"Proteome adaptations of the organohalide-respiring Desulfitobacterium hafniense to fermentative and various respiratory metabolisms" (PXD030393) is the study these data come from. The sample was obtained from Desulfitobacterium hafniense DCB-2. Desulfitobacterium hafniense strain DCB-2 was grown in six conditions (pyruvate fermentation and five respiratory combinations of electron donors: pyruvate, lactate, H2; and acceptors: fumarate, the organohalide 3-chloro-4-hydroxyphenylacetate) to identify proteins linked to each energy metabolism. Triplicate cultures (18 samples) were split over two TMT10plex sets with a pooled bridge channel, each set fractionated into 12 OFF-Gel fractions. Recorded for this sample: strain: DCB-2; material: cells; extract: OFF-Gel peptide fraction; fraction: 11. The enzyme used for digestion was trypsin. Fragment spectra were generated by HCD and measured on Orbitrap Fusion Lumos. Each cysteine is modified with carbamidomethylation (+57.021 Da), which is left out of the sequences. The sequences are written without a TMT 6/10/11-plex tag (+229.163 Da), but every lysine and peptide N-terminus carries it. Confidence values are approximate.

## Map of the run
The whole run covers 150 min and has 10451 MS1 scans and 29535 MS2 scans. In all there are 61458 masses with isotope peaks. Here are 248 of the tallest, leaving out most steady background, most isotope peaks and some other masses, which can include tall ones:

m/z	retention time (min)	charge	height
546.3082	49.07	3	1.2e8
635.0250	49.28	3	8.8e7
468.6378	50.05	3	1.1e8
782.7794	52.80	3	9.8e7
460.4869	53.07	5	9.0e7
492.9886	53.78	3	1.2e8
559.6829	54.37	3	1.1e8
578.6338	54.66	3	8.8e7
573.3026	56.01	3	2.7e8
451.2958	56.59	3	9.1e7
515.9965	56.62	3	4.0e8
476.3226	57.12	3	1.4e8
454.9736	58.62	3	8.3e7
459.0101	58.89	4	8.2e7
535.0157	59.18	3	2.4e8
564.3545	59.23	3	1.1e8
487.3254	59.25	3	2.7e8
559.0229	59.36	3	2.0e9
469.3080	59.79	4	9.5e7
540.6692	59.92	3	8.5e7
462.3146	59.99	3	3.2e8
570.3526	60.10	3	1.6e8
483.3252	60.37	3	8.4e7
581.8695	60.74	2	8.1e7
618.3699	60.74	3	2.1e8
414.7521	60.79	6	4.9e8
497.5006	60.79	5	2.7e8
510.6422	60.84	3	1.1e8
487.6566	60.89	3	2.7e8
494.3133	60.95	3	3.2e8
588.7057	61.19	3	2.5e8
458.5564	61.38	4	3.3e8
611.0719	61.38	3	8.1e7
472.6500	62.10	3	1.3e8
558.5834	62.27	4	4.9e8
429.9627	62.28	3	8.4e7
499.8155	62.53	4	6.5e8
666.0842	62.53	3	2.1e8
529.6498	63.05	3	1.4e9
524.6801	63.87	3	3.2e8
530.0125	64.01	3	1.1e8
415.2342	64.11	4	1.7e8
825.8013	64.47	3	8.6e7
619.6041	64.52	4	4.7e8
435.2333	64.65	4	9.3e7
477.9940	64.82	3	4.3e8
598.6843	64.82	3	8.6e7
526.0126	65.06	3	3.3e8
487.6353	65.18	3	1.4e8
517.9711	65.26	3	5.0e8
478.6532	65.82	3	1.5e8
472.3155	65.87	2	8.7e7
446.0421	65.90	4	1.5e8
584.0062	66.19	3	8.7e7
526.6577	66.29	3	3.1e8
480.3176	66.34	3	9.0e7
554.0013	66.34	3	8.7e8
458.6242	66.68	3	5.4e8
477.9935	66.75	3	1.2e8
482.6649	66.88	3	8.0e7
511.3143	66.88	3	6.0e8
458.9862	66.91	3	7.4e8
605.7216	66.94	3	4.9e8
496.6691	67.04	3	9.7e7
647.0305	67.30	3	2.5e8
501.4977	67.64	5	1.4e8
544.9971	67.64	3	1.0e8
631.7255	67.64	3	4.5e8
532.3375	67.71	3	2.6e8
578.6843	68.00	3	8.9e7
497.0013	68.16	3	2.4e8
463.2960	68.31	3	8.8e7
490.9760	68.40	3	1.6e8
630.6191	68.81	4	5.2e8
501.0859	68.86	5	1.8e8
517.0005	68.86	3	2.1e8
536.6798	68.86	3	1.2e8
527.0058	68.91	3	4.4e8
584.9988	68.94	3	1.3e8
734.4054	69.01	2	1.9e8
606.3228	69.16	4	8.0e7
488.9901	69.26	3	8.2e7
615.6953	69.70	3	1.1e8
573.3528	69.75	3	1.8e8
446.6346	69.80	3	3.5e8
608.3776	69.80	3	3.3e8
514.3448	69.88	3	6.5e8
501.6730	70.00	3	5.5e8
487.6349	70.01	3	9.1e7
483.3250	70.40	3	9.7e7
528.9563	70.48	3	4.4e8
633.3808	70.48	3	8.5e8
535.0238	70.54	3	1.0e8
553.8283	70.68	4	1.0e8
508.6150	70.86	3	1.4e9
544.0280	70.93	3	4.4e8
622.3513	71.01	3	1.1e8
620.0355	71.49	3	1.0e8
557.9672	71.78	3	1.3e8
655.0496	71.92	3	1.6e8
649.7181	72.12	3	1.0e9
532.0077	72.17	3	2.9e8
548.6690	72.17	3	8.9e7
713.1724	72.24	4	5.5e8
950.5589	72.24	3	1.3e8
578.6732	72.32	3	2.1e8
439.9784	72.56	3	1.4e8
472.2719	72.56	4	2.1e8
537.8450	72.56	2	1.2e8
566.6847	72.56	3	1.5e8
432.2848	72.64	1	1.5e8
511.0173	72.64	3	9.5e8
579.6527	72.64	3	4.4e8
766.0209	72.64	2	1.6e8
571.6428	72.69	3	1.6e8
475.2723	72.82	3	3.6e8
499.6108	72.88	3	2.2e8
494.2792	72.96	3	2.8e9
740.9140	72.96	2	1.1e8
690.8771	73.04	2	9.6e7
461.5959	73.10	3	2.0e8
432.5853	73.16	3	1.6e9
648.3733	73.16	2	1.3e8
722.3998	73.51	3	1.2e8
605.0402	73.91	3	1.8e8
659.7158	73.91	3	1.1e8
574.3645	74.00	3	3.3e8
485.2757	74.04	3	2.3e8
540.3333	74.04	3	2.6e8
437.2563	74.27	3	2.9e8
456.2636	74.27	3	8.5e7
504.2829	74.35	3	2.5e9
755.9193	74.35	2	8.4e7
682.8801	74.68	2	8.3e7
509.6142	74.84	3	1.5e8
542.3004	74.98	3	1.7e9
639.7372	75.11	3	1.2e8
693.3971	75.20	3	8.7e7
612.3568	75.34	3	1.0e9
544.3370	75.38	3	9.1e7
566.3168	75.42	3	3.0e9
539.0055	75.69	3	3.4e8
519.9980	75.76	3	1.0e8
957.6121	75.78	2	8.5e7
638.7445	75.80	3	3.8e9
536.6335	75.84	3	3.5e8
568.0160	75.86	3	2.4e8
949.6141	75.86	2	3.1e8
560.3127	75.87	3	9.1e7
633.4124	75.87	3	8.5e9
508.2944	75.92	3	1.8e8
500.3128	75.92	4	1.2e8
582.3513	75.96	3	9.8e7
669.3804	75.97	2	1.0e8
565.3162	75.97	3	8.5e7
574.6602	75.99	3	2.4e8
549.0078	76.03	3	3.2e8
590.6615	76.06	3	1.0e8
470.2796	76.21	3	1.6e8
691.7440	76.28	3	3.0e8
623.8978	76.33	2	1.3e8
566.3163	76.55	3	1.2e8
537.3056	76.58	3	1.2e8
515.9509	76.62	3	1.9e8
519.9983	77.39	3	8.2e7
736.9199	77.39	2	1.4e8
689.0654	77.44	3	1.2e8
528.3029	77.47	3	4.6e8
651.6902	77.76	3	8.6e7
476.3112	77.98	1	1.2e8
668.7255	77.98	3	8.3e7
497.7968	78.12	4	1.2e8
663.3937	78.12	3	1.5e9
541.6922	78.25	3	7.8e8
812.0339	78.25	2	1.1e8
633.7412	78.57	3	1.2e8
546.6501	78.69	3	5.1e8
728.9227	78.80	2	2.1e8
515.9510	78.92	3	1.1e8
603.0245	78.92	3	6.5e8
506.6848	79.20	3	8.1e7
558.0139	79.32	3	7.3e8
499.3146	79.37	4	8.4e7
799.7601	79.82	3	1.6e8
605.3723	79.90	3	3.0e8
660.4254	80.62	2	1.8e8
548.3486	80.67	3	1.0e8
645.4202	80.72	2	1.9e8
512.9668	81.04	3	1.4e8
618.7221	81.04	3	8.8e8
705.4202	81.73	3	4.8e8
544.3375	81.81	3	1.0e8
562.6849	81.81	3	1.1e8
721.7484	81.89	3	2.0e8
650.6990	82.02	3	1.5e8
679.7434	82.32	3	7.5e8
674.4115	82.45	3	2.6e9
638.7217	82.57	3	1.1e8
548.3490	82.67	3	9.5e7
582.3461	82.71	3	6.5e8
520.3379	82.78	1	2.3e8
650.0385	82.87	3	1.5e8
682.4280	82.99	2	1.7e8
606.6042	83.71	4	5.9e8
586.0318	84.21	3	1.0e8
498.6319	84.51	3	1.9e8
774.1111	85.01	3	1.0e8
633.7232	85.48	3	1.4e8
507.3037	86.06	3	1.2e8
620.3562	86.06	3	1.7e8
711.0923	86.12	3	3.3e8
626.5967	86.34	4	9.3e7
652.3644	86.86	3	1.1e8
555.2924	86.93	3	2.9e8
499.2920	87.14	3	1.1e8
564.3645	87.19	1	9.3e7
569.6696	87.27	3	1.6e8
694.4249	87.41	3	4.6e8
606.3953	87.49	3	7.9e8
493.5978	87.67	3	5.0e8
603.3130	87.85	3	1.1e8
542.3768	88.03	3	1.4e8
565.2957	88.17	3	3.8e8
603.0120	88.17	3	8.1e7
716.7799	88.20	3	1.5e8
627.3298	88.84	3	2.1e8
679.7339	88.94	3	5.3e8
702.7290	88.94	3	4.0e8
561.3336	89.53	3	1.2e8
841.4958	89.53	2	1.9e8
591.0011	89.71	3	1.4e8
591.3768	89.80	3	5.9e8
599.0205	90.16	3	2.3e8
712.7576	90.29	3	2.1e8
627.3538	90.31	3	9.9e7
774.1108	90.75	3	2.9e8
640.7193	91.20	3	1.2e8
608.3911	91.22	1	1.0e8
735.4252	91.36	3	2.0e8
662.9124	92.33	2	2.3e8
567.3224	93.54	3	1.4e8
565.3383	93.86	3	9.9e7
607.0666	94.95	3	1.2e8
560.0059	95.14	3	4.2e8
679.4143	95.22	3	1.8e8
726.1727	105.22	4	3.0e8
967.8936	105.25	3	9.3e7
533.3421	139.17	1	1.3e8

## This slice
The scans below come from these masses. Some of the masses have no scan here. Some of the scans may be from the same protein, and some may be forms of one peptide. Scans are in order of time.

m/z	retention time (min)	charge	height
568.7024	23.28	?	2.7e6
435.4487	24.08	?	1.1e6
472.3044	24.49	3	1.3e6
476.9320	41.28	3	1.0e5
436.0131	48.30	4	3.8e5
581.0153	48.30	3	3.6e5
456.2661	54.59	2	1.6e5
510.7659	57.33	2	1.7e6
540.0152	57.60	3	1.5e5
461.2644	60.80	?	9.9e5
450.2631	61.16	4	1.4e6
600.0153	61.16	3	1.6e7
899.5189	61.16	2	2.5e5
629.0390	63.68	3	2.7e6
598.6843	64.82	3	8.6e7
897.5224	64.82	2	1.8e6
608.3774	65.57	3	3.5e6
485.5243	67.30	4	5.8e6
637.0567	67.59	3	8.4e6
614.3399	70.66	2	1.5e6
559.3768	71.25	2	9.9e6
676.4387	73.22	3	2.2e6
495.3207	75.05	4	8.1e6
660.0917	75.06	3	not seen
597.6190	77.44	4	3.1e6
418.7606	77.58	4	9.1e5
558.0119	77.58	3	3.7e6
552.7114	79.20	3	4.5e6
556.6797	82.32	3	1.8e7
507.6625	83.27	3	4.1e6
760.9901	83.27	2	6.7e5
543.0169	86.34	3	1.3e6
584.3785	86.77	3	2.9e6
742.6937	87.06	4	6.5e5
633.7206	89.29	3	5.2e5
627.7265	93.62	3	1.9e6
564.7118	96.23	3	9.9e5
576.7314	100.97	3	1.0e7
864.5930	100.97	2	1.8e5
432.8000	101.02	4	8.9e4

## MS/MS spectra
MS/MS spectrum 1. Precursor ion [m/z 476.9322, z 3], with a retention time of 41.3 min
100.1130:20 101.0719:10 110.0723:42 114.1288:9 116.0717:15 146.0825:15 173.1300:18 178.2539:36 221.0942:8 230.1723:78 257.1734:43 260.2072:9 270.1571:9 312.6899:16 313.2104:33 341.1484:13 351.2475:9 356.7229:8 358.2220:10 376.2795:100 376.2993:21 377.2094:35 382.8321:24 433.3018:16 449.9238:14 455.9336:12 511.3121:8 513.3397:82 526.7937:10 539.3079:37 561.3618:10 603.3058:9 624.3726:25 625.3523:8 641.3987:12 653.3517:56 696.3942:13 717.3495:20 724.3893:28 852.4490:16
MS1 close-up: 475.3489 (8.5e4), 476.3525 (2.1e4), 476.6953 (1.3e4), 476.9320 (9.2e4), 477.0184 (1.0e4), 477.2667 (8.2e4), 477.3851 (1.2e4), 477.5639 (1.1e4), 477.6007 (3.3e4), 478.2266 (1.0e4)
Call: M[Oxidation]PENAQHK [high]
What each peak is:
m/z 101.07: imm. Q
m/z 110.07: imm. H
m/z 230.17: whole tag
m/z 257.17: y2++
m/z 312.69: y3-NH3++
m/z 341.15: PEN internal
m/z 356.72: y4++
m/z 376.28: y1
m/z 377.21: b1
m/z 513.34: y2
m/z 526.79: y7++
m/z 539.31: b3-CH4SO
m/z 603.31: b3
m/z 624.37: y3-NH3
m/z 641.40: y3
m/z 653.35: b4-CH4SO
m/z 717.35: b4
m/z 724.39: b5-CH4SO
m/z 852.45: b6-CH4SO

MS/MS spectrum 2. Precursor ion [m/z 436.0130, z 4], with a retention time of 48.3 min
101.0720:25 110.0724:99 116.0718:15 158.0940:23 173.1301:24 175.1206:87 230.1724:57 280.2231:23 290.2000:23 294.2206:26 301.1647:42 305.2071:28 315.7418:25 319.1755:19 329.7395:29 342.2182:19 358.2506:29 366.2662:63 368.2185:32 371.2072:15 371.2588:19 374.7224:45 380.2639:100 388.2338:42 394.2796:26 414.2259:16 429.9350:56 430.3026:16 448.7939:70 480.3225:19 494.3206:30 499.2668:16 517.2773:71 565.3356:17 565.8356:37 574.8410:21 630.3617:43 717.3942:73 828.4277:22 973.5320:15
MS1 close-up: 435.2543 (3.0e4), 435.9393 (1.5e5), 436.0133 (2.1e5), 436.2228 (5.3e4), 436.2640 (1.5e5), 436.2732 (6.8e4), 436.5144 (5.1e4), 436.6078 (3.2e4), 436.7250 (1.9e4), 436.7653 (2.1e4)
Call: KATHQSLENVR [high]
What each peak is:
m/z 101.07: imm. Q
m/z 110.07: imm. H
m/z 158.09: y1-NH3
m/z 175.12: y1
m/z 230.17: whole tag
m/z 294.22: b1++
m/z 329.74: b2++
m/z 342.22: b5+++
m/z 371.21: y3-NH3
m/z 371.26: b3-H2O++
m/z 380.26: b3++
m/z 388.23: y3
m/z 414.23: y7-H2O++
m/z 448.79: b4++
m/z 499.27: y4-H2O
m/z 517.28: y4
m/z 630.36: y5
m/z 717.39: y6
m/z 828.43: y7-NH3

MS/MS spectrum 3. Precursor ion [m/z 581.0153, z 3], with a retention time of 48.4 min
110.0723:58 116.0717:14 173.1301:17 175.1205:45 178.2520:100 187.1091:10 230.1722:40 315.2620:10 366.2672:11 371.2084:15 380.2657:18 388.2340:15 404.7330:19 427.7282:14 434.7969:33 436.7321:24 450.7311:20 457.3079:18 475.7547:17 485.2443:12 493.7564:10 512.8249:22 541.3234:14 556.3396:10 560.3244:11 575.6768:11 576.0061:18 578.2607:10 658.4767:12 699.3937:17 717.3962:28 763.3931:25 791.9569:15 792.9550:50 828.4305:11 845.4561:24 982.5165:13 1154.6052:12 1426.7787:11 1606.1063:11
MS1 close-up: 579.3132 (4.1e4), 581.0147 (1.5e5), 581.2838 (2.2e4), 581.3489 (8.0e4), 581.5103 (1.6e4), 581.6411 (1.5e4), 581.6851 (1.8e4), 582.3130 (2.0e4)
The same neutral mass as scan 2, in a different charge state and at about the same time. Shared peaks include that scan's b3++, y1, y3 and y6.
Call: KATHQSLENVR [high]
What each peak is:
m/z 110.07: imm. H
m/z 175.12: y1
m/z 230.17: whole tag
m/z 371.21: y3-NH3
m/z 380.27: b3++
m/z 388.23: y3
m/z 512.82: b5++
m/z 556.34: b6++
m/z 658.48: b2
m/z 717.40: y6
m/z 828.43: y7-NH3
m/z 845.46: y7
m/z 982.52: y8
m/z 1154.61: y10

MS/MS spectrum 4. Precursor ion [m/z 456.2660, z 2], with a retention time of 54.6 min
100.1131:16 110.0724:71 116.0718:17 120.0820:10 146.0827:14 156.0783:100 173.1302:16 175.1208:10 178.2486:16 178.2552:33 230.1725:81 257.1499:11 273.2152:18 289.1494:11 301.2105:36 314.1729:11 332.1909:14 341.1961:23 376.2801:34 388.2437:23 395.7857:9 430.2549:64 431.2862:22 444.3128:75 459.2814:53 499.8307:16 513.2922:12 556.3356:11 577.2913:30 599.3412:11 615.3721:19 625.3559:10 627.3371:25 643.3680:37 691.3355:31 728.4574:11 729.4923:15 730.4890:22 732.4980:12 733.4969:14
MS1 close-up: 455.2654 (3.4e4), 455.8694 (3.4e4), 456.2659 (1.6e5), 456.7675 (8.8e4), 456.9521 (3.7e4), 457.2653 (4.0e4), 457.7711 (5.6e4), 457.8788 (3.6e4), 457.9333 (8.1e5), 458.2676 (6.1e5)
Call: ASAPSLH [high]
What each peak is:
m/z 110.07: imm. H
m/z 156.08: y1
m/z 230.17: whole tag
m/z 273.22: a1
m/z 301.21: b1
m/z 388.24: b2
m/z 431.29: a3
m/z 459.28: b3
m/z 556.34: b4
m/z 615.37: a5
m/z 625.36: b5-H2O
m/z 643.37: b5

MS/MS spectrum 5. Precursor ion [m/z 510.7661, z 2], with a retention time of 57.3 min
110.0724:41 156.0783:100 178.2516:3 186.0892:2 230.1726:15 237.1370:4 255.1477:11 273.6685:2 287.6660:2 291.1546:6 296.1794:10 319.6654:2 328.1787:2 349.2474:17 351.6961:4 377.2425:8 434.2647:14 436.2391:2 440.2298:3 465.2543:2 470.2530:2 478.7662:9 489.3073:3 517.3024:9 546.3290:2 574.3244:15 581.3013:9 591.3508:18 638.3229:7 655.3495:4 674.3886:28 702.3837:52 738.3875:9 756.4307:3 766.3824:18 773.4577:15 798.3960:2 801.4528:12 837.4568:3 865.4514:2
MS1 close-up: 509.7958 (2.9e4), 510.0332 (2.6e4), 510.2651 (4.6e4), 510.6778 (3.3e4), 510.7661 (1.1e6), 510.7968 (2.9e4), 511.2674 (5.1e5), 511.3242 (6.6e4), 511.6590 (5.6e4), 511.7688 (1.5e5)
Call: FGM[Oxidation]GQVH [high]
What each peak is:
m/z 110.07: imm. H
m/z 156.08: y1
m/z 186.09: GQ internal
m/z 230.17: whole tag
m/z 237.14: y2-H2O
m/z 255.15: y2
m/z 349.25: a1
m/z 377.24: b1
m/z 434.26: b2
m/z 440.23: y4
m/z 478.77: precursor-CH4SO++
m/z 517.30: b3-CH4SO
m/z 574.32: b4-CH4SO
m/z 581.30: b3
m/z 638.32: b4
m/z 702.38: b5-CH4SO
m/z 738.39: a5
m/z 766.38: b5
m/z 801.45: b6-CH4SO
m/z 837.46: a6
m/z 865.45: b6

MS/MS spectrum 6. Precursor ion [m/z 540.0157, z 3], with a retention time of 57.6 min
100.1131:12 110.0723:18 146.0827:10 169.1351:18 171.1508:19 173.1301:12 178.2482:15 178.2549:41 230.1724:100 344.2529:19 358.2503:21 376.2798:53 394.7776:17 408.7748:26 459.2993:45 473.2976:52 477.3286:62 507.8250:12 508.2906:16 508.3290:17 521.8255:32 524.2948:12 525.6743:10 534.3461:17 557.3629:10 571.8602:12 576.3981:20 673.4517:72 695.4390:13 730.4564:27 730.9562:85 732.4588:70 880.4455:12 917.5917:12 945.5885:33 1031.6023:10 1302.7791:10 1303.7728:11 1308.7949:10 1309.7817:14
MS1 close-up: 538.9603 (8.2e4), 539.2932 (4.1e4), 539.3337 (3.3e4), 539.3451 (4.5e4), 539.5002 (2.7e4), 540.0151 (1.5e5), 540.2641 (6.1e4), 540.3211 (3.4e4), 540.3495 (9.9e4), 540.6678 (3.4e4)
Call: KGATEPVTK [high]
What each peak is:
m/z 230.17: whole tag
m/z 358.25: b3++
m/z 376.28: y1
m/z 408.77: b4++
m/z 473.30: b5++
m/z 477.33: y2
m/z 521.83: b6++
m/z 576.40: y3
m/z 673.45: y4
m/z 917.59: a5
m/z 945.59: b5
m/z 1031.60: y8

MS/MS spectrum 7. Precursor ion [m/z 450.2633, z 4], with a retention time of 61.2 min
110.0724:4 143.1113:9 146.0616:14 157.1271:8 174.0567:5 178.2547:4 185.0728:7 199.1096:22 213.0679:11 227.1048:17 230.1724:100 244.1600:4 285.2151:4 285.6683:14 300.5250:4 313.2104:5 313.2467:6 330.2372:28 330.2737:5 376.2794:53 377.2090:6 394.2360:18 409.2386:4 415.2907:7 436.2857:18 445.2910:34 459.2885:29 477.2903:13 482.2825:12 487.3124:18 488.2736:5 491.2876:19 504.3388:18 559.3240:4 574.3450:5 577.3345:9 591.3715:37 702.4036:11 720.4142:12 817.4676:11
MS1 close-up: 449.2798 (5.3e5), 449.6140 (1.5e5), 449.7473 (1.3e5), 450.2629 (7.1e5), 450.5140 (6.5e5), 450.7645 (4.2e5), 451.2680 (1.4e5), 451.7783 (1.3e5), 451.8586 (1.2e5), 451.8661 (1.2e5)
Call: M[Oxidation]W[Trp->Kynurenin]GKPESQK [fairly high]
What each peak is:
m/z 230.17: whole tag
m/z 244.16: y2-NH3++
m/z 376.28: y1
m/z 377.21: b1
m/z 409.24: y5++
m/z 482.28: b4-H2O++
m/z 487.31: y2-NH3
m/z 491.29: b4++
m/z 504.34: y2
m/z 574.35: y3-NH3
m/z 591.37: y3
m/z 702.40: y4-H2O
m/z 720.41: y4
m/z 817.47: y5

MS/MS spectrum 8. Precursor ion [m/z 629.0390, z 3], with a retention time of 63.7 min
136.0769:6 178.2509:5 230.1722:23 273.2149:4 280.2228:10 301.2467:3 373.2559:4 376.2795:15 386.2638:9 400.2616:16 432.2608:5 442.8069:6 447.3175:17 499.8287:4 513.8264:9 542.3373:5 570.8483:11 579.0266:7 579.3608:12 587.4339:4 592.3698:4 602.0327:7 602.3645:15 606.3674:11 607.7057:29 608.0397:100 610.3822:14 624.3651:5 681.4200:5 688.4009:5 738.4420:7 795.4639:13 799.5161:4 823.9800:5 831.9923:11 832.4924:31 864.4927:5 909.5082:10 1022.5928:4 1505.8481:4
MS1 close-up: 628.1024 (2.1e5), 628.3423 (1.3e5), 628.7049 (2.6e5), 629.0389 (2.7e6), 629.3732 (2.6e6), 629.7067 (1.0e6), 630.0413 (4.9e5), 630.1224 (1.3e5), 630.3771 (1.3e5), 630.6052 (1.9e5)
Call: KM[Oxidation]ELNGGAYAK [high]
What each peak is:
m/z 136.08: imm. Y
m/z 230.17: whole tag
m/z 376.28: y1
m/z 432.26: b3++
m/z 447.32: y2
m/z 587.43: b1
m/z 592.37: y3-H2O
m/z 607.71: precursor-CH4SO+++
m/z 610.38: y3
m/z 681.42: y4
m/z 738.44: y5
m/z 795.46: y6
m/z 799.52: b3-CH4SO
m/z 909.51: y7
m/z 1022.59: y8

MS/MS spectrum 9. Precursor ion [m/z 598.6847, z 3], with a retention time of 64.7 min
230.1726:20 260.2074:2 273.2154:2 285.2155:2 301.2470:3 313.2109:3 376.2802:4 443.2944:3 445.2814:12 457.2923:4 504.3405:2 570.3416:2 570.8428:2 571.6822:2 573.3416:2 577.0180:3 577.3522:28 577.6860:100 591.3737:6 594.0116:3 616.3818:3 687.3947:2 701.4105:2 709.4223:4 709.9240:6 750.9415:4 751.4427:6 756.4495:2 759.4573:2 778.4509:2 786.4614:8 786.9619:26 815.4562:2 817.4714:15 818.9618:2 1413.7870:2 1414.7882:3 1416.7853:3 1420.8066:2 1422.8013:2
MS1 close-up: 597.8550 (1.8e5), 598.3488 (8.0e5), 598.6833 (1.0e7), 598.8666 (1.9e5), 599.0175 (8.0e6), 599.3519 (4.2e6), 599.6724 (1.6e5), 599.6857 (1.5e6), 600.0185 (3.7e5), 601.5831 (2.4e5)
Relative to scan 7, this peptide measures about 3.99 Da lighter. Recurring here: that scan's y1, y2, y3 and y5.
Call: M[Oxidation]WGKPESQK [fairly high]
What each peak is:
m/z 230.17: whole tag
m/z 376.28: y1
m/z 504.34: y2
m/z 577.35: precursor-CH4SO+++
m/z 591.37: y3
m/z 616.38: y7++
m/z 709.42: y8++
m/z 709.92: y8++ isotope
m/z 817.47: y5

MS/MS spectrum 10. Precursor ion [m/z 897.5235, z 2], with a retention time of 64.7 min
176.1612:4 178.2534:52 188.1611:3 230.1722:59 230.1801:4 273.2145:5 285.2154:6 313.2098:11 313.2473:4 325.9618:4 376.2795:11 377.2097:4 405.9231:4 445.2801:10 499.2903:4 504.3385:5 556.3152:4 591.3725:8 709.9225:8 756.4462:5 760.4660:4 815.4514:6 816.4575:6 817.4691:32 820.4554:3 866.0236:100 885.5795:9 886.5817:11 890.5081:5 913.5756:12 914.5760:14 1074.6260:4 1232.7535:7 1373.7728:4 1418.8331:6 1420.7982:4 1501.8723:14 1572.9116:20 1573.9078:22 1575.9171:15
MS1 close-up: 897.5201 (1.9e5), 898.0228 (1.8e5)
Same neutral mass as scan 9, in a different charge state and at about the same time. The peaks in common include that scan's y1, y2, y3 and y5.
Call: M[Oxidation]WGKPESQK [fairly high]
What each peak is:
m/z 230.17: whole tag
m/z 376.28: y1
m/z 377.21: b1
m/z 499.29: b2-CH4SO
m/z 504.34: y2
m/z 556.32: b3-CH4SO
m/z 591.37: y3
m/z 817.47: y5
m/z 913.58: b4-CH4SO
m/z 1074.63: b5

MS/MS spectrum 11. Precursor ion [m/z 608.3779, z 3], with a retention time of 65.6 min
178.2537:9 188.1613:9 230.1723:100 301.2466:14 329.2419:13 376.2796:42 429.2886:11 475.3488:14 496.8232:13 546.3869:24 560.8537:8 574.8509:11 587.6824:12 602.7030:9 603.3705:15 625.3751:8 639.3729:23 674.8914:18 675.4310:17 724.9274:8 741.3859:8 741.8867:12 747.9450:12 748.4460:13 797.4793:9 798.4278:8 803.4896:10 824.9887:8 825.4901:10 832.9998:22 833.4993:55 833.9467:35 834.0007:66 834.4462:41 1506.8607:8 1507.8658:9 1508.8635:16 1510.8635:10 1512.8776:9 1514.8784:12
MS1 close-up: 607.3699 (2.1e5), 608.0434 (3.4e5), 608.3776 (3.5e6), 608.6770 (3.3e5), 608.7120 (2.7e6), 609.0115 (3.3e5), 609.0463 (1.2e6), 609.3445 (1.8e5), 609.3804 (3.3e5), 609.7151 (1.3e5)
Call: VGKNYQEAVK [high]
What each peak is:
m/z 230.17: whole tag
m/z 301.25: a1
m/z 329.24: b1
m/z 376.28: y1
m/z 429.29: b4++
m/z 475.35: y2
m/z 546.39: y3
m/z 574.85: b6++
m/z 602.70: precursor-NH3+++
m/z 639.37: b7++
m/z 674.89: b8++
m/z 675.43: y4
m/z 747.95: y9++
m/z 748.45: y9++ isotope
m/z 803.49: y5

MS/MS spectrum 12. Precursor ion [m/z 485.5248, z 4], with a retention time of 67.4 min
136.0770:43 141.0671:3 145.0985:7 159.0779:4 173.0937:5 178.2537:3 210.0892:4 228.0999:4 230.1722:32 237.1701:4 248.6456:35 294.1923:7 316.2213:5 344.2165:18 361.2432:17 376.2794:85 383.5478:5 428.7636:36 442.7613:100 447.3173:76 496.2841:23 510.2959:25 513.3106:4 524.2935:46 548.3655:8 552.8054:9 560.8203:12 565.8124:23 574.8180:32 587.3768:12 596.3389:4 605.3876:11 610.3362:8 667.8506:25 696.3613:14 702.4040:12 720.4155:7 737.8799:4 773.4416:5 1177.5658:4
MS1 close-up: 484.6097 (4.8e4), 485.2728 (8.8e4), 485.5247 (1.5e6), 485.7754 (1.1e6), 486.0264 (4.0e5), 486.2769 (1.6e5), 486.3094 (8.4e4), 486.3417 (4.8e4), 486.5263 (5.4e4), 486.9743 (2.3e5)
Call: not identified

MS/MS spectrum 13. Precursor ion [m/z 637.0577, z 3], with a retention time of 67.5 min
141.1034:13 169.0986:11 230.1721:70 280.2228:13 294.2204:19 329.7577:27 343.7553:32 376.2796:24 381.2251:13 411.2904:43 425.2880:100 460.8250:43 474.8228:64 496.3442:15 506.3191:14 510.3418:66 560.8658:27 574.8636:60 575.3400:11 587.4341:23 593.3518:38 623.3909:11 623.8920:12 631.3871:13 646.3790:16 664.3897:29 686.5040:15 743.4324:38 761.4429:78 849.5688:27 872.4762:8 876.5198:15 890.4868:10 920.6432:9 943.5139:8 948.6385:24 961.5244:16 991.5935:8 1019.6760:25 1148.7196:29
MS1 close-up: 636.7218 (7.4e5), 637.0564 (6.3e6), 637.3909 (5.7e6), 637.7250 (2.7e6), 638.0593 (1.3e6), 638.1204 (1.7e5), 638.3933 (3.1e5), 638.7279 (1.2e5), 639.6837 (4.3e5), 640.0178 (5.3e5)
Call: no reliable match

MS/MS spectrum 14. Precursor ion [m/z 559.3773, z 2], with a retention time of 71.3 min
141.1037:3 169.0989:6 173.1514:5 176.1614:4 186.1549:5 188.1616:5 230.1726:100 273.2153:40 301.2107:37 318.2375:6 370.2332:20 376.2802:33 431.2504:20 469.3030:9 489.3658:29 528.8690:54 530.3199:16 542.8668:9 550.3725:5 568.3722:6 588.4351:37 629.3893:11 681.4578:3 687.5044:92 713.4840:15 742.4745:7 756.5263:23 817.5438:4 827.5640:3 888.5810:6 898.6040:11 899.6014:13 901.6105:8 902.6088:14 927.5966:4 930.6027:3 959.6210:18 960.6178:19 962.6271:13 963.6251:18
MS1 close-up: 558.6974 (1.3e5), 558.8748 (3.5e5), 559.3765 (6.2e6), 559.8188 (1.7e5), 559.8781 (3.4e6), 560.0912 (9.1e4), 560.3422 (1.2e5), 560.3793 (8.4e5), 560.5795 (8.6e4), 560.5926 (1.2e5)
Call: ATGAVIK [low]
What each peak is:
m/z 230.17: whole tag
m/z 273.22: a1
m/z 301.21: b1
m/z 376.28: y1
m/z 489.37: y2
m/z 530.32: b4
m/z 550.37: precursor-H2O++
m/z 588.44: y3
m/z 629.39: b5
m/z 742.47: b6
m/z 817.54: y6

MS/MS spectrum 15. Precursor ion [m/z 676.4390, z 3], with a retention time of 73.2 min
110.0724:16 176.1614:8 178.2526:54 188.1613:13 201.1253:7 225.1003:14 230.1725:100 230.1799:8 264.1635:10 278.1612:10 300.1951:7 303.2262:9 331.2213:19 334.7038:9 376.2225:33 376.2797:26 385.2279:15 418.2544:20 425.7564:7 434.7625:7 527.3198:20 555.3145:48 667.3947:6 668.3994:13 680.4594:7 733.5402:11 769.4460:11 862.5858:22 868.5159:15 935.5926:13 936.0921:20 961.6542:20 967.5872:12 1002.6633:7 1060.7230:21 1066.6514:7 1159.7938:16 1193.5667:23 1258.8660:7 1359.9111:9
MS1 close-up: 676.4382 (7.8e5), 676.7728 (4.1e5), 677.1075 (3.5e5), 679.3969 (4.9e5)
Call: TSHITVVVVEKK [high]
What each peak is:
m/z 110.07: imm. H
m/z 201.13: TV internal
m/z 225.10: SH internal
m/z 230.17: whole tag
m/z 278.16: b3++
m/z 300.20: TVV internal
m/z 303.23: a1
m/z 331.22: b1
m/z 334.70: b4++
m/z 376.22: b5-H2O++
m/z 376.28: y1
m/z 385.23: b5++
m/z 418.25: b2
m/z 425.76: b6-H2O++
m/z 434.76: b6++
m/z 527.32: a3
m/z 555.31: b3
m/z 668.40: b4
m/z 680.46: y8++
m/z 733.54: y2
m/z 769.45: b5
m/z 862.59: y3
m/z 868.52: b6
m/z 961.65: y4
m/z 967.59: b7
m/z 1060.72: y5
m/z 1066.65: b8
m/z 1159.79: y6
m/z 1258.87: y7
m/z 1359.91: y8

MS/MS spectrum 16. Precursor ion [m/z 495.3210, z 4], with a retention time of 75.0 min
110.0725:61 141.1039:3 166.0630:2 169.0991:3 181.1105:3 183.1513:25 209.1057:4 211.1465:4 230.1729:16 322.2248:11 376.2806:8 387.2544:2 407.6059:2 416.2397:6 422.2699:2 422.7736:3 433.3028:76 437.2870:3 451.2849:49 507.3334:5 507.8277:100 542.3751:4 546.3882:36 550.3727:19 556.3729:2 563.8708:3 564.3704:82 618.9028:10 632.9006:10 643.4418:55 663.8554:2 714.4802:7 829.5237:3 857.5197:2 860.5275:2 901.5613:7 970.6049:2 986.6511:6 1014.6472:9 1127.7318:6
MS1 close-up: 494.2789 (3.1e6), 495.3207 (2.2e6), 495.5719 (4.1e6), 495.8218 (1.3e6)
Call: ADKAGIIHAPIGK [high]
What each peak is:
m/z 110.07: imm. H
m/z 141.10: AP-CO internal
m/z 169.10: AP internal
m/z 181.11: HA-CO internal
m/z 183.15: PI-CO internal
m/z 209.11: HA internal
m/z 211.15: PI internal
m/z 230.17: whole tag
m/z 322.22: y4++
m/z 376.28: y1
m/z 387.25: b3++
m/z 416.24: b2
m/z 422.27: b8+++
m/z 422.77: b4++
m/z 433.30: y2
m/z 451.28: b5++
m/z 507.83: b6++
m/z 546.39: y3
m/z 564.37: b7++
m/z 632.90: b8++
m/z 643.44: y4
m/z 714.48: y5
m/z 901.56: b5
m/z 986.65: a6
m/z 1014.65: b6
m/z 1127.73: b7

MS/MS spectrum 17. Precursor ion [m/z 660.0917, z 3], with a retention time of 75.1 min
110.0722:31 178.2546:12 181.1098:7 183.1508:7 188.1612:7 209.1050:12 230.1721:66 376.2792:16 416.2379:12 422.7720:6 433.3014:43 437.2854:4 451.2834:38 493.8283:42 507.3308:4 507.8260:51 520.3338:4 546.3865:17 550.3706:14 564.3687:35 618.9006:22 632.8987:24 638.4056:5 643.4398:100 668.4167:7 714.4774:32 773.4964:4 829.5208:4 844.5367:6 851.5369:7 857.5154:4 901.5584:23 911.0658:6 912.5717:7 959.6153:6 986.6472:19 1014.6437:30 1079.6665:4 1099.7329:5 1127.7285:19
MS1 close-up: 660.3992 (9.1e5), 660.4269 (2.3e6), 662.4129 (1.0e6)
Same neutral mass as scan 16, at another charge and at about the same time. Shared peaks include that scan's b7, b7++, b8++, y1, y2, y3, y4 and y5.
Call: ADKAGIIHAPIGK [high]
What each peak is:
m/z 110.07: imm. H
m/z 181.11: HA-CO internal
m/z 209.11: HA internal
m/z 230.17: whole tag
m/z 376.28: y1
m/z 416.24: b2
m/z 422.77: b4++
m/z 433.30: y2
m/z 451.28: b5++
m/z 507.83: b6++
m/z 546.39: y3
m/z 564.37: b7++
m/z 632.90: b8++
m/z 643.44: y4
m/z 668.42: b9++
m/z 714.48: y5
m/z 773.50: b3
m/z 844.54: b4
m/z 851.54: y6
m/z 901.56: b5
m/z 986.65: a6
m/z 1014.64: b6
m/z 1099.73: a7
m/z 1127.73: b7

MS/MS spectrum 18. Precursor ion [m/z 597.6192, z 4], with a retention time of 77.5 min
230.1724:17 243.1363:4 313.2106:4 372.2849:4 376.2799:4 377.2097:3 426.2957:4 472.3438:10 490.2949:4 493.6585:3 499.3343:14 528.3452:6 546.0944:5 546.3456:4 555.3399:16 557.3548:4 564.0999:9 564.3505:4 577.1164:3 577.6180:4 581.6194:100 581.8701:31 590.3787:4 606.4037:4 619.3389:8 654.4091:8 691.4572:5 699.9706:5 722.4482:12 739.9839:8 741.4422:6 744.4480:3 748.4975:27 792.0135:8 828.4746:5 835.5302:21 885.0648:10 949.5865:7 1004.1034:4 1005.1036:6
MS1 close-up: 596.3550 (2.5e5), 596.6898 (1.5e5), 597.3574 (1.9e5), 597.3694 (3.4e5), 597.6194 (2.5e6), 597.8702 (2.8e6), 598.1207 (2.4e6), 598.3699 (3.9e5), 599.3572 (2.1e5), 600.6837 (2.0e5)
Call: M[Oxidation]LEVSSPGLERPLKK [high]
What each peak is:
m/z 230.17: whole tag
m/z 376.28: y1
m/z 377.21: b1
m/z 426.30: b2-CH4SO
m/z 472.34: y4++
m/z 490.29: b2
m/z 499.33: y9+++
m/z 528.35: y10+++
m/z 555.34: b3-CH4SO
m/z 557.35: y11+++
m/z 581.62: precursor-CH4SO++++
m/z 581.87: precursor-CH4SO++++ isotope
m/z 590.38: y12+++
m/z 606.40: y6-NH3++
m/z 619.34: b3
m/z 654.41: b4-CH4SO
m/z 691.46: y8-NH3++
m/z 699.97: y8++
m/z 739.98: y9-NH3++
m/z 741.44: b5-CH4SO
m/z 748.50: y9++
m/z 792.01: y10++
m/z 828.47: b6-CH4SO
m/z 835.53: y11++
m/z 885.06: y12++
m/z 949.59: y13++

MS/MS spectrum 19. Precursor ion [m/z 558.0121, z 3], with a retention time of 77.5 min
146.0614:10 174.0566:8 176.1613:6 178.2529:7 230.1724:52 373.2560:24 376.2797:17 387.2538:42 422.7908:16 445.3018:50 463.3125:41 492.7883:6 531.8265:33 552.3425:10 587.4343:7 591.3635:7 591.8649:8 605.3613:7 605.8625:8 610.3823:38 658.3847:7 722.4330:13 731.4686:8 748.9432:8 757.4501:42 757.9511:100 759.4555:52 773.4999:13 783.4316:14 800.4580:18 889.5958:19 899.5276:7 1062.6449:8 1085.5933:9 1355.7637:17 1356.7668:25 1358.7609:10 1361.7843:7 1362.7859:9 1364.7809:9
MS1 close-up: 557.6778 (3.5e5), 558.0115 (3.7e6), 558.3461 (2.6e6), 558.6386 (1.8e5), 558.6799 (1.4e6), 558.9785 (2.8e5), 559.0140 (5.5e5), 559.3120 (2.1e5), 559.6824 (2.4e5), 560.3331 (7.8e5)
Call: KGEVW[Trp->Kynurenin]FSK [fairly high]
What each peak is:
m/z 230.17: whole tag
m/z 376.28: y1
m/z 387.25: b3++
m/z 445.30: y2-H2O
m/z 463.31: y2
m/z 531.83: b5++
m/z 587.43: b1
m/z 605.36: b6++
m/z 605.86: b6++ isotope
m/z 610.38: y3
m/z 773.50: b3
m/z 783.43: y4-NH3
m/z 800.46: y4
m/z 899.53: y5
m/z 1062.64: b5
m/z 1085.59: y7

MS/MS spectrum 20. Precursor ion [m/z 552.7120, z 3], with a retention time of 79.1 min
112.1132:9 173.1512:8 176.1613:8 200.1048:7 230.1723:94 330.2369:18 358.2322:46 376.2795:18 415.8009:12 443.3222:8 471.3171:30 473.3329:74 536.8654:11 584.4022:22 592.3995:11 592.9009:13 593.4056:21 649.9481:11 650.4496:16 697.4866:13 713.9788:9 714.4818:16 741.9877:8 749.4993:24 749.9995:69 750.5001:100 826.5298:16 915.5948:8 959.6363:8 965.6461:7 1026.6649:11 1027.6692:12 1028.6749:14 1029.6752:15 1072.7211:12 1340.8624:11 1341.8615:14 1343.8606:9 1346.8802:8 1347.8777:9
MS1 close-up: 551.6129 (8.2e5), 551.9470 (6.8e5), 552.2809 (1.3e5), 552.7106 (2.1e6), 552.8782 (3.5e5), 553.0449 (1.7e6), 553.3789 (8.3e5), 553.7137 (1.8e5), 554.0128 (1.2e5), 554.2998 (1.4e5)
Call: QIILEKPK [high]
What each peak is:
m/z 230.17: whole tag
m/z 330.24: a1
m/z 358.23: b1
m/z 376.28: y1
m/z 415.80: y3++
m/z 443.32: a2
m/z 471.32: b2
m/z 473.33: y2
m/z 536.87: y5++
m/z 584.40: b3
m/z 592.40: b6++
m/z 592.90: b6++ isotope
m/z 593.41: y6++
m/z 649.95: y7++
m/z 650.45: y7++ isotope
m/z 697.49: b4
m/z 826.53: b5
m/z 959.64: y4
m/z 1072.72: y5

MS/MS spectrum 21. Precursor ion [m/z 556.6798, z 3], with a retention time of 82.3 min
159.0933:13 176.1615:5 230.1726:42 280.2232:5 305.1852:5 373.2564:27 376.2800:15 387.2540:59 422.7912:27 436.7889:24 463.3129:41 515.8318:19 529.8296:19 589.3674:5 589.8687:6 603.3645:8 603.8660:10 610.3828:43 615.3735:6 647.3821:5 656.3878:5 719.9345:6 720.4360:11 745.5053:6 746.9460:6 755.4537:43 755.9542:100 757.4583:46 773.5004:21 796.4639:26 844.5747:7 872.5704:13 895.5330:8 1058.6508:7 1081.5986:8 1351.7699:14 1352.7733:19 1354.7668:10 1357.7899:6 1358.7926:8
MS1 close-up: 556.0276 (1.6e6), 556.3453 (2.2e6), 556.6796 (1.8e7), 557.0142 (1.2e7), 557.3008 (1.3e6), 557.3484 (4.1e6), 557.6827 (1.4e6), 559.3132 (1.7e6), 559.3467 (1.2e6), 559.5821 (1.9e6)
Compared with scan 19, this peptide measures about 4.00 Da lighter. The peaks in common include that scan's b3, b3++, y1, y2 and y3. Shifted by that mass, divided by the ion's charge: that scan's b5 to 1058.65, b5++ to 529.83, b6++ to 603.36, y4 to 796.46, y5 to 895.53.
Call: KGEVWFSK [high]
What each peak is:
m/z 159.09: imm. W
m/z 230.17: whole tag
m/z 376.28: y1
m/z 387.25: b3++
m/z 436.79: b4++
m/z 463.31: y2
m/z 529.83: b5++
m/z 603.36: b6++
m/z 603.87: b6++ isotope
m/z 610.38: y3
m/z 745.51: a3
m/z 773.50: b3
m/z 796.46: y4
m/z 844.57: a4
m/z 872.57: b4
m/z 895.53: y5
m/z 1058.65: b5
m/z 1081.60: y7

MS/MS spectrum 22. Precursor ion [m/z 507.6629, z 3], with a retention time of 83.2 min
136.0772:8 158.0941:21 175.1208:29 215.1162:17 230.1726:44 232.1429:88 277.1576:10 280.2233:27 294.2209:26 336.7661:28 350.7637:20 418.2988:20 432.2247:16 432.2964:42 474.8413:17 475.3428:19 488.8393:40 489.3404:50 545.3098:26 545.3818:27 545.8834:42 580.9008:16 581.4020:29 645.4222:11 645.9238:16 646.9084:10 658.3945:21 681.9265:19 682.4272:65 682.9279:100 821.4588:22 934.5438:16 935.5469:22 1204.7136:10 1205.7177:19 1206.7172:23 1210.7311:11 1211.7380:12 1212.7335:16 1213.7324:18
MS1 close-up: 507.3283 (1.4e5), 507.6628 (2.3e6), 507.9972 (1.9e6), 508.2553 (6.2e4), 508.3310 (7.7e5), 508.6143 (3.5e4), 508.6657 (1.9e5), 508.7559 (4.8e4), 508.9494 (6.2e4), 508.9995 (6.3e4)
Call: KIYLLAEGR [high]
What each peak is:
m/z 136.08: imm. Y
m/z 158.09: y1-NH3
m/z 175.12: y1
m/z 215.12: y2-NH3
m/z 230.17: whole tag
m/z 232.14: y2
m/z 277.16: IY internal
m/z 294.22: b1++
m/z 350.76: b2++
m/z 432.22: y4
m/z 432.30: b3++
m/z 488.84: b4++
m/z 489.34: b4++ isotope
m/z 545.31: y5
m/z 545.38: b5++
m/z 580.90: b6++
m/z 645.42: b7++
m/z 645.92: b7++ isotope
m/z 658.39: y6
m/z 821.46: y7
m/z 934.54: y8

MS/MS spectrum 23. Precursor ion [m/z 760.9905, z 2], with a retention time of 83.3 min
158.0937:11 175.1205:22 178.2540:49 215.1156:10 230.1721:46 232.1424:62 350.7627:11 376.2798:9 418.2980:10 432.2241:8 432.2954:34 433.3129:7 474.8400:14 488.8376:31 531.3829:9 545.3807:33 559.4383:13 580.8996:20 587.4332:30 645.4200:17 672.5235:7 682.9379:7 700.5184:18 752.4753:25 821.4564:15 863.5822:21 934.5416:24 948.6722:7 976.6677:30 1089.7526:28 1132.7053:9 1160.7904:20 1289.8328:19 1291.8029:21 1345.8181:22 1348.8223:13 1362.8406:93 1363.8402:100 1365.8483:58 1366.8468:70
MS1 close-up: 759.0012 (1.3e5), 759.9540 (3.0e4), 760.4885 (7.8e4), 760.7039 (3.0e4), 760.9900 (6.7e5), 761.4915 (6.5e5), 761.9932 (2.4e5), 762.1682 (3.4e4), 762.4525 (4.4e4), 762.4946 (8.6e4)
The same neutral mass as scan 22, at another charge and at about the same time. The peaks in common include that scan's b5++, b6++, b7++, y1, y2, y4, y7 and y8.
Call: KIYLLAEGR [high]
What each peak is:
m/z 158.09: y1-NH3
m/z 175.12: y1
m/z 215.12: y2-NH3
m/z 230.17: whole tag
m/z 232.14: y2
m/z 432.22: y4
m/z 488.84: b4++
m/z 545.38: b5++
m/z 559.44: a1
m/z 580.90: b6++
m/z 587.43: b1
m/z 645.42: b7++
m/z 672.52: a2
m/z 700.52: b2
m/z 752.48: precursor-NH3++
m/z 821.46: y7
m/z 863.58: b3
m/z 934.54: y8
m/z 948.67: a4
m/z 976.67: b4
m/z 1089.75: b5
m/z 1160.79: b6
m/z 1289.83: b7

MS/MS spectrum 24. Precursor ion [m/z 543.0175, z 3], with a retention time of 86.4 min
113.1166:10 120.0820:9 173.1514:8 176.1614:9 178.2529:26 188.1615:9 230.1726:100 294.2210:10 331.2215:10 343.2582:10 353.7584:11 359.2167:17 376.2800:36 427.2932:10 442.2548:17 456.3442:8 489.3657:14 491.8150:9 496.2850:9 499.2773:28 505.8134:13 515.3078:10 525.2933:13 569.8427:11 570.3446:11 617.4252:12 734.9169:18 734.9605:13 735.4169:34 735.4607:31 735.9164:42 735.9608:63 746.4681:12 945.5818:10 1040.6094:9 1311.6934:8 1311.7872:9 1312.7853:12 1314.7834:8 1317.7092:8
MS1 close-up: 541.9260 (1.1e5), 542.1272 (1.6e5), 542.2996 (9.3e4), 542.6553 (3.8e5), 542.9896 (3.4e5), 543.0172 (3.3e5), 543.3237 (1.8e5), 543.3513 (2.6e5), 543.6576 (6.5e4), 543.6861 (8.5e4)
Call: KFFEQLK [high]
What each peak is:
m/z 120.08: imm. F
m/z 230.17: whole tag
m/z 294.22: b1++
m/z 376.28: y1
m/z 489.37: y2
m/z 505.81: b4++
m/z 569.84: b5++
m/z 570.34: b5++ isotope
m/z 617.43: y3
m/z 746.47: y4
m/z 1040.61: y6

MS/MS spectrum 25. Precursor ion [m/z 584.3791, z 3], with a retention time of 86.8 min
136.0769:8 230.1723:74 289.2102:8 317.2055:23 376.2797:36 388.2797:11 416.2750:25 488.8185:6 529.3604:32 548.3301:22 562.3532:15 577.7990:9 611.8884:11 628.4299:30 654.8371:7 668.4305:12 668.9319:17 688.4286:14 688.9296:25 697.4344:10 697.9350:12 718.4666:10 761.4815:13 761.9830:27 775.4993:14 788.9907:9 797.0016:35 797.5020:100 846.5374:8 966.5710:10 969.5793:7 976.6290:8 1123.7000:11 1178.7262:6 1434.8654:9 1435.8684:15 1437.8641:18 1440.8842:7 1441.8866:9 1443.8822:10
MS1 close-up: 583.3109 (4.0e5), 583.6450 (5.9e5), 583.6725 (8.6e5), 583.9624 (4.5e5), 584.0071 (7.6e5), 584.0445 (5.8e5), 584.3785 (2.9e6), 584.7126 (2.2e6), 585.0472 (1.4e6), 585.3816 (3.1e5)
Call: SVLVFAKGDK [high]
What each peak is:
m/z 230.17: whole tag
m/z 289.21: a1
m/z 317.21: b1
m/z 376.28: y1
m/z 388.28: a2
m/z 416.28: b2
m/z 488.82: y5++
m/z 529.36: b3
m/z 548.33: y3
m/z 562.35: y6++
m/z 611.89: y7++
m/z 628.43: b4
m/z 668.43: y8++
m/z 668.93: y8++ isotope
m/z 688.43: b9++
m/z 775.50: b5
m/z 846.54: b6
m/z 976.63: y5
m/z 1123.70: y6

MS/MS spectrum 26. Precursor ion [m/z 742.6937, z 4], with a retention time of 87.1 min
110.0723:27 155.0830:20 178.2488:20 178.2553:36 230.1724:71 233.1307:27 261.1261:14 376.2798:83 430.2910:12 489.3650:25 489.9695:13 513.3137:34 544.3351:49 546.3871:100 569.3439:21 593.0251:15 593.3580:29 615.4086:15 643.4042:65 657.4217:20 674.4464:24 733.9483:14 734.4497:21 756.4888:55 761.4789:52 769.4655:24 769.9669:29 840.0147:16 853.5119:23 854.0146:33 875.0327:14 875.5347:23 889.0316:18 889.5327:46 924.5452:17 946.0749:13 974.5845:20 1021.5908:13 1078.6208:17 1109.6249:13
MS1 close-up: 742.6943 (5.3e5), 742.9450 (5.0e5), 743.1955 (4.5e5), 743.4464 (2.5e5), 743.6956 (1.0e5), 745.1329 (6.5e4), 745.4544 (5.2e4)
Call: SINVLHTDKAPAAIGPYSQGIK [high]
What each peak is:
m/z 110.07: imm. H
m/z 155.08: GP internal
m/z 230.17: whole tag
m/z 233.13: PY-CO internal
m/z 261.13: PY internal
m/z 376.28: y1
m/z 430.29: b2
m/z 489.37: y2
m/z 513.31: b10+++
m/z 544.34: b3
m/z 546.39: y3
m/z 569.34: b12+++
m/z 593.03: b13+++
m/z 593.36: b13+++ isotope
m/z 615.41: a4
m/z 643.40: b4
m/z 657.42: y4-NH3
m/z 674.45: y4
m/z 733.95: b9++
m/z 734.45: b9++ isotope
m/z 756.49: b5
m/z 761.48: y5
m/z 769.47: b10++
m/z 769.97: b10++ isotope
m/z 853.51: b12++
m/z 854.01: b12++ isotope
m/z 875.53: b6-H2O
m/z 889.03: b13++
m/z 924.55: y6
m/z 1021.59: y7
m/z 1078.62: y8
m/z 1109.62: b8

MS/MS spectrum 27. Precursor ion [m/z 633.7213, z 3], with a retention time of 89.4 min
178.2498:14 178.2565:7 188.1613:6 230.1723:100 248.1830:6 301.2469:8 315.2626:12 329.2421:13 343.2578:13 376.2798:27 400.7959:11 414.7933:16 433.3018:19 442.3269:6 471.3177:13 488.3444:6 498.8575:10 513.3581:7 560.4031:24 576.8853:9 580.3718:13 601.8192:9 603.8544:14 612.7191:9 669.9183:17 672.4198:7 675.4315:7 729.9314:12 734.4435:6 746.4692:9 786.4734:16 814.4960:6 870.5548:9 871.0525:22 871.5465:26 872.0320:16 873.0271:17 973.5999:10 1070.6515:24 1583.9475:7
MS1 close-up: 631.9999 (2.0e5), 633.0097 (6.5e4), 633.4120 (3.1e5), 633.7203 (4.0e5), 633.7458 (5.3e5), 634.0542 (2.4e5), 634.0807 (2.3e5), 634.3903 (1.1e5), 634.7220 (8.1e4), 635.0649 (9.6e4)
Call: KVW[Trp->Kynurenin]ESNIFGK [very low]
What each peak is:
m/z 230.17: whole tag
m/z 376.28: y1
m/z 433.30: y2
m/z 580.37: y3
m/z 603.85: b6++

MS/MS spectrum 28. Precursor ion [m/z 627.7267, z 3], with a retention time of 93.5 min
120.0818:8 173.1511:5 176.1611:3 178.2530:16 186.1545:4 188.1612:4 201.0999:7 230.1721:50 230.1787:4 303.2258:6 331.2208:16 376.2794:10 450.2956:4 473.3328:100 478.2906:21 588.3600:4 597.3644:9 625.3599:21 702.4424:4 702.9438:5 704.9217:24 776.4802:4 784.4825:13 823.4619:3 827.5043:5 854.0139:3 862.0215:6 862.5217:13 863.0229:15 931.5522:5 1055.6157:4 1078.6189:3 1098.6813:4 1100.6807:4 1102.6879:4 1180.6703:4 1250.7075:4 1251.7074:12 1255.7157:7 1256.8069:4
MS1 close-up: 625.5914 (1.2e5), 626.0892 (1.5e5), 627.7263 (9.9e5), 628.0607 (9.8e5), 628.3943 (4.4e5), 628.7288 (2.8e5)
Call: TFFPTLKDPK [high]
What each peak is:
m/z 120.08: imm. F
m/z 230.17: whole tag
m/z 303.23: a1
m/z 331.22: b1
m/z 376.28: y1
m/z 450.30: a2
m/z 473.33: y2
m/z 478.29: b2
m/z 588.36: y3
m/z 597.36: a3
m/z 625.36: b3
m/z 702.44: y8++
m/z 702.94: y8++ isotope
m/z 704.92: b8++
m/z 784.48: PTLKD internal
m/z 823.46: b5
m/z 1256.81: y7

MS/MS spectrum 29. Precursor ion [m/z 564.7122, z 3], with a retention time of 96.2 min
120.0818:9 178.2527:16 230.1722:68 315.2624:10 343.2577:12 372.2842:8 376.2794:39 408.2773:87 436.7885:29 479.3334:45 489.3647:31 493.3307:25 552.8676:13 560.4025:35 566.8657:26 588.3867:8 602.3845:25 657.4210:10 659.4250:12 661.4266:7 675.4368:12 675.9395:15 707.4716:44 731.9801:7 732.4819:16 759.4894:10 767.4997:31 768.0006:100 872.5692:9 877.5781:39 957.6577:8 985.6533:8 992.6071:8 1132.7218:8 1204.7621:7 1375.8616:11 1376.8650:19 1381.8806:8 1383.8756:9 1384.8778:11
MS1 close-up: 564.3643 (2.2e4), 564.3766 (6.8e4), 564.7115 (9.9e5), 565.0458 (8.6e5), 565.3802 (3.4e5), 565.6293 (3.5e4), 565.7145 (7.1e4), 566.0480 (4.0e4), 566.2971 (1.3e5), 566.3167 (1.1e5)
Call: IKDGIFALK [high]
What each peak is:
m/z 120.08: imm. F
m/z 230.17: whole tag
m/z 315.26: a1
m/z 343.26: b1
m/z 376.28: y1
m/z 408.28: b3++
m/z 436.79: b4++
m/z 489.36: y2
m/z 493.33: b5++
m/z 560.40: y3
m/z 566.87: b6++
m/z 602.38: b7++
m/z 675.44: y8++
m/z 675.94: y8++ isotope
m/z 707.47: y4
m/z 872.57: b4
m/z 877.58: y6
m/z 957.66: a5
m/z 985.65: b5
m/z 992.61: y7
m/z 1132.72: b6

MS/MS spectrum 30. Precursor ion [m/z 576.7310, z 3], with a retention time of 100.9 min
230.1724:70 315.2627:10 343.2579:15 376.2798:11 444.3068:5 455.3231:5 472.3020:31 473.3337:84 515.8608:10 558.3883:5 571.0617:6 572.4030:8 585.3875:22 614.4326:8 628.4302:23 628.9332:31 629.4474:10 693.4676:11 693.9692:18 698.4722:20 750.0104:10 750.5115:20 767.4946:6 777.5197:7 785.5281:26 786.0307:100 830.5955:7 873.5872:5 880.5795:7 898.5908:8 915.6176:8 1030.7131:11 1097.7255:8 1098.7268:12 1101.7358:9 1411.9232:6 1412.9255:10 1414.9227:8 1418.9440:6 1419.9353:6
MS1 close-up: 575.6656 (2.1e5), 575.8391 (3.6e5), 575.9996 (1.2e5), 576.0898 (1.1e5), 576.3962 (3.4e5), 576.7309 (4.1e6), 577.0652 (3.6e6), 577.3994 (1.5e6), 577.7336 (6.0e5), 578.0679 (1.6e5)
Call: LELLSLKPK [high]
What each peak is:
m/z 230.17: whole tag
m/z 315.26: a1
m/z 343.26: b1
m/z 376.28: y1
m/z 444.31: a2
m/z 455.32: y2-H2O
m/z 472.30: b2
m/z 473.33: y2
m/z 515.86: y5++
m/z 558.39: SLK internal
m/z 572.40: y6++
m/z 585.39: b3
m/z 628.43: b7++
m/z 628.93: b7++ isotope
m/z 693.47: y8++
m/z 693.97: y8++ isotope
m/z 698.47: b4
m/z 767.49: b5-H2O
m/z 830.60: y3
m/z 880.58: b6-H2O
m/z 898.59: b6
m/z 1030.71: y5

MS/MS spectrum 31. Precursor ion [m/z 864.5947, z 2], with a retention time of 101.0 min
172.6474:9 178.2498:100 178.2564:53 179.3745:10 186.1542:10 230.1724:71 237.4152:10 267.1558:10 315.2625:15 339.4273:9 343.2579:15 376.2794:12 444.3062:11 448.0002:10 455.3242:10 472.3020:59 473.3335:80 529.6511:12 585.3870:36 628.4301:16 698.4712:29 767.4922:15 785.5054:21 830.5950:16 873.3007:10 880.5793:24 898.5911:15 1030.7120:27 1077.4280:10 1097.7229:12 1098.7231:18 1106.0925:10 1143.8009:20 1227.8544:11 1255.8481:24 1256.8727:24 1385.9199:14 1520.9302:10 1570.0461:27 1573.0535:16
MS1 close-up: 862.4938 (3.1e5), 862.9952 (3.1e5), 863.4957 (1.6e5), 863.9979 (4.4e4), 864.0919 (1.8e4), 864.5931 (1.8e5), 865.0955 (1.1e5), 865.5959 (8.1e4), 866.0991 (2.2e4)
Same neutral mass as scan 30, in a different charge state and at about the same time. The peaks in common include scan 30's b3, b4, b6, b7++, y1, y2, y3 and y5.
Call: LELLSLKPK [high]
What each peak is:
m/z 230.17: whole tag
m/z 315.26: a1
m/z 343.26: b1
m/z 376.28: y1
m/z 444.31: a2
m/z 455.32: y2-H2O
m/z 472.30: b2
m/z 473.33: y2
m/z 585.39: b3
m/z 628.43: b7++
m/z 698.47: b4
m/z 767.49: b5-H2O
m/z 785.51: b5
m/z 830.60: y3
m/z 880.58: b6-H2O
m/z 898.59: b6
m/z 1030.71: y5
m/z 1143.80: y6
m/z 1227.85: a7
m/z 1255.85: b7
m/z 1256.87: y7
m/z 1385.92: y8

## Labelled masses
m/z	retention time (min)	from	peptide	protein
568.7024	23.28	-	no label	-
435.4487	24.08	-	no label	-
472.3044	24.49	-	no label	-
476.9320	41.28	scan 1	M[Oxidation]PENAQHK	Stage IV sporulation protein A (B8G2P6)
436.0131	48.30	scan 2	KATHQSLENVR	Endoribonuclease L-PSP (B8G261)
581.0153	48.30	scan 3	KATHQSLENVR	Endoribonuclease L-PSP (B8G261)
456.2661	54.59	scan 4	ASAPSLH	Stage IV sporulation protein A (B8G2P6)
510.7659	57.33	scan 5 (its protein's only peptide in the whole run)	FGM[Oxidation]GQVH	Uroporphyrinogen decarboxylase (URO-D) domain-containing protein (B8FVZ9) (rests on one peptide)
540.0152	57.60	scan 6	KGATEPVTK	rplV
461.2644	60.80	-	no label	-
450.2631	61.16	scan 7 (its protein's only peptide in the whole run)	M[Oxidation]W[Trp->Kynurenin]GKPESQK	Polymer-forming cytoskeletal protein (B8FVN9) (rests on one peptide)
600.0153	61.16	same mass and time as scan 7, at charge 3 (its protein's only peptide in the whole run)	M[Oxidation]W[Trp->Kynurenin]GKPESQK	Polymer-forming cytoskeletal protein (B8FVN9) (rests on one peptide)
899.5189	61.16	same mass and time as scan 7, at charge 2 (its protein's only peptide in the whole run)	M[Oxidation]W[Trp->Kynurenin]GKPESQK	Polymer-forming cytoskeletal protein (B8FVN9) (rests on one peptide)
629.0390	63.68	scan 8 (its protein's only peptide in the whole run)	KM[Oxidation]ELNGGAYAK	NAD-dependent glycerol-3-phosphate dehydrogenase domain protein (B8FZD9) (rests on one peptide)
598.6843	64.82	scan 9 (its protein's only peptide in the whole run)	M[Oxidation]WGKPESQK	Polymer-forming cytoskeletal protein (B8FVN9) (rests on one peptide)
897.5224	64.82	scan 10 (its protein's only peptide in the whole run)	M[Oxidation]WGKPESQK	Polymer-forming cytoskeletal protein (B8FVN9) (rests on one peptide)
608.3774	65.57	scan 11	VGKNYQEAVK	rplA
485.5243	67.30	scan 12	no label	-
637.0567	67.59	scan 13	no label	-
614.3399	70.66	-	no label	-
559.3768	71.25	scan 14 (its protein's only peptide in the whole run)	ATGAVIK (only a guess)	Arylsulfotransferase (B8FZF6), if the peptide is right (rests on one peptide)
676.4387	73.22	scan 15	TSHITVVVVEKK	rplV
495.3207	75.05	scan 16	ADKAGIIHAPIGK	rplA
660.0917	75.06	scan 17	ADKAGIIHAPIGK	rplA
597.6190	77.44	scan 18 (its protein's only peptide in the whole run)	M[Oxidation]LEVSSPGLERPLKK	rimP (rests on one peptide)
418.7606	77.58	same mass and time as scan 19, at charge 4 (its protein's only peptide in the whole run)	KGEVW[Trp->Kynurenin]FSK	Acetyl-CoA acetyltransferase (B8FWN4) (rests on one peptide)
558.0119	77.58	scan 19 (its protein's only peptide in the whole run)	KGEVW[Trp->Kynurenin]FSK	Acetyl-CoA acetyltransferase (B8FWN4) (rests on one peptide)
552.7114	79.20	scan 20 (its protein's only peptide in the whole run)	QIILEKPK	Amidohydrolase 2 (B8FQI4) (rests on one peptide)
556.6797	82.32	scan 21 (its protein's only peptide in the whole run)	KGEVWFSK	Acetyl-CoA acetyltransferase (B8FWN4) (rests on one peptide)
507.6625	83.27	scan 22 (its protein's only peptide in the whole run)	KIYLLAEGR	ahcY (rests on one peptide)
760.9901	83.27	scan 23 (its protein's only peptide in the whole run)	KIYLLAEGR	ahcY (rests on one peptide)
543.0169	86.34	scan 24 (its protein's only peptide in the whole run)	KFFEQLK	Rubrerythrin diiron-binding domain-containing protein (B8FPY2) (rests on one peptide)
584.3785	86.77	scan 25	SVLVFAKGDK	rplA
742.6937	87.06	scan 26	SINVLHTDKAPAAIGPYSQGIK	Endoribonuclease L-PSP (B8G261)
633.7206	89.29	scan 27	KVW[Trp->Kynurenin]ESNIFGK (only a guess)	Stage IV sporulation protein A (B8G2P6), if the peptide is right
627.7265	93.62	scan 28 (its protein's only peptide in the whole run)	TFFPTLKDPK	isochorismate synthase (B8FTY7) (rests on one peptide)
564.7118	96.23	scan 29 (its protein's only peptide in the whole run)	IKDGIFALK	Dockerin type 1 (B8FTA4) (rests on one peptide)
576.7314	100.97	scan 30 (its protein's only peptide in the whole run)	LELLSLKPK	tetrahydrofolate synthase (B8FVG3) (rests on one peptide)
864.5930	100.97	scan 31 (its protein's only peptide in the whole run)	LELLSLKPK	tetrahydrofolate synthase (B8FVG3) (rests on one peptide)
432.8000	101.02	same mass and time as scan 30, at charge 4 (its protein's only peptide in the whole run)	LELLSLKPK	tetrahydrofolate synthase (B8FVG3) (rests on one peptide)

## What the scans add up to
- Scans 1 and 4: 2 peptides of Stage IV sporulation protein A (Dhaf_3378, B8G2P6). These scans cover residues 397-403 and 466-473 of its 494 residues. Scan 27 may belong here too.
- Scans 2, 3 and 26: 2 peptides of Endoribonuclease L-PSP (Dhaf_1323, B8G261). These scans cover residues 2-23 and 49-59 of its 126 residues.
- Scans 6 and 15: 2 peptides of Large ribosomal subunit protein uL22 (rplV, B8G1X1). These scans cover residues 42-50 and 101-112 of its 114 residues.
- Scans 11, 16, 17 and 25: 3 peptides of Large ribosomal subunit protein uL1 (rplA, B8G1V1). These scans cover residues 4-13, 74-83 and 165-177 of its 230 residues.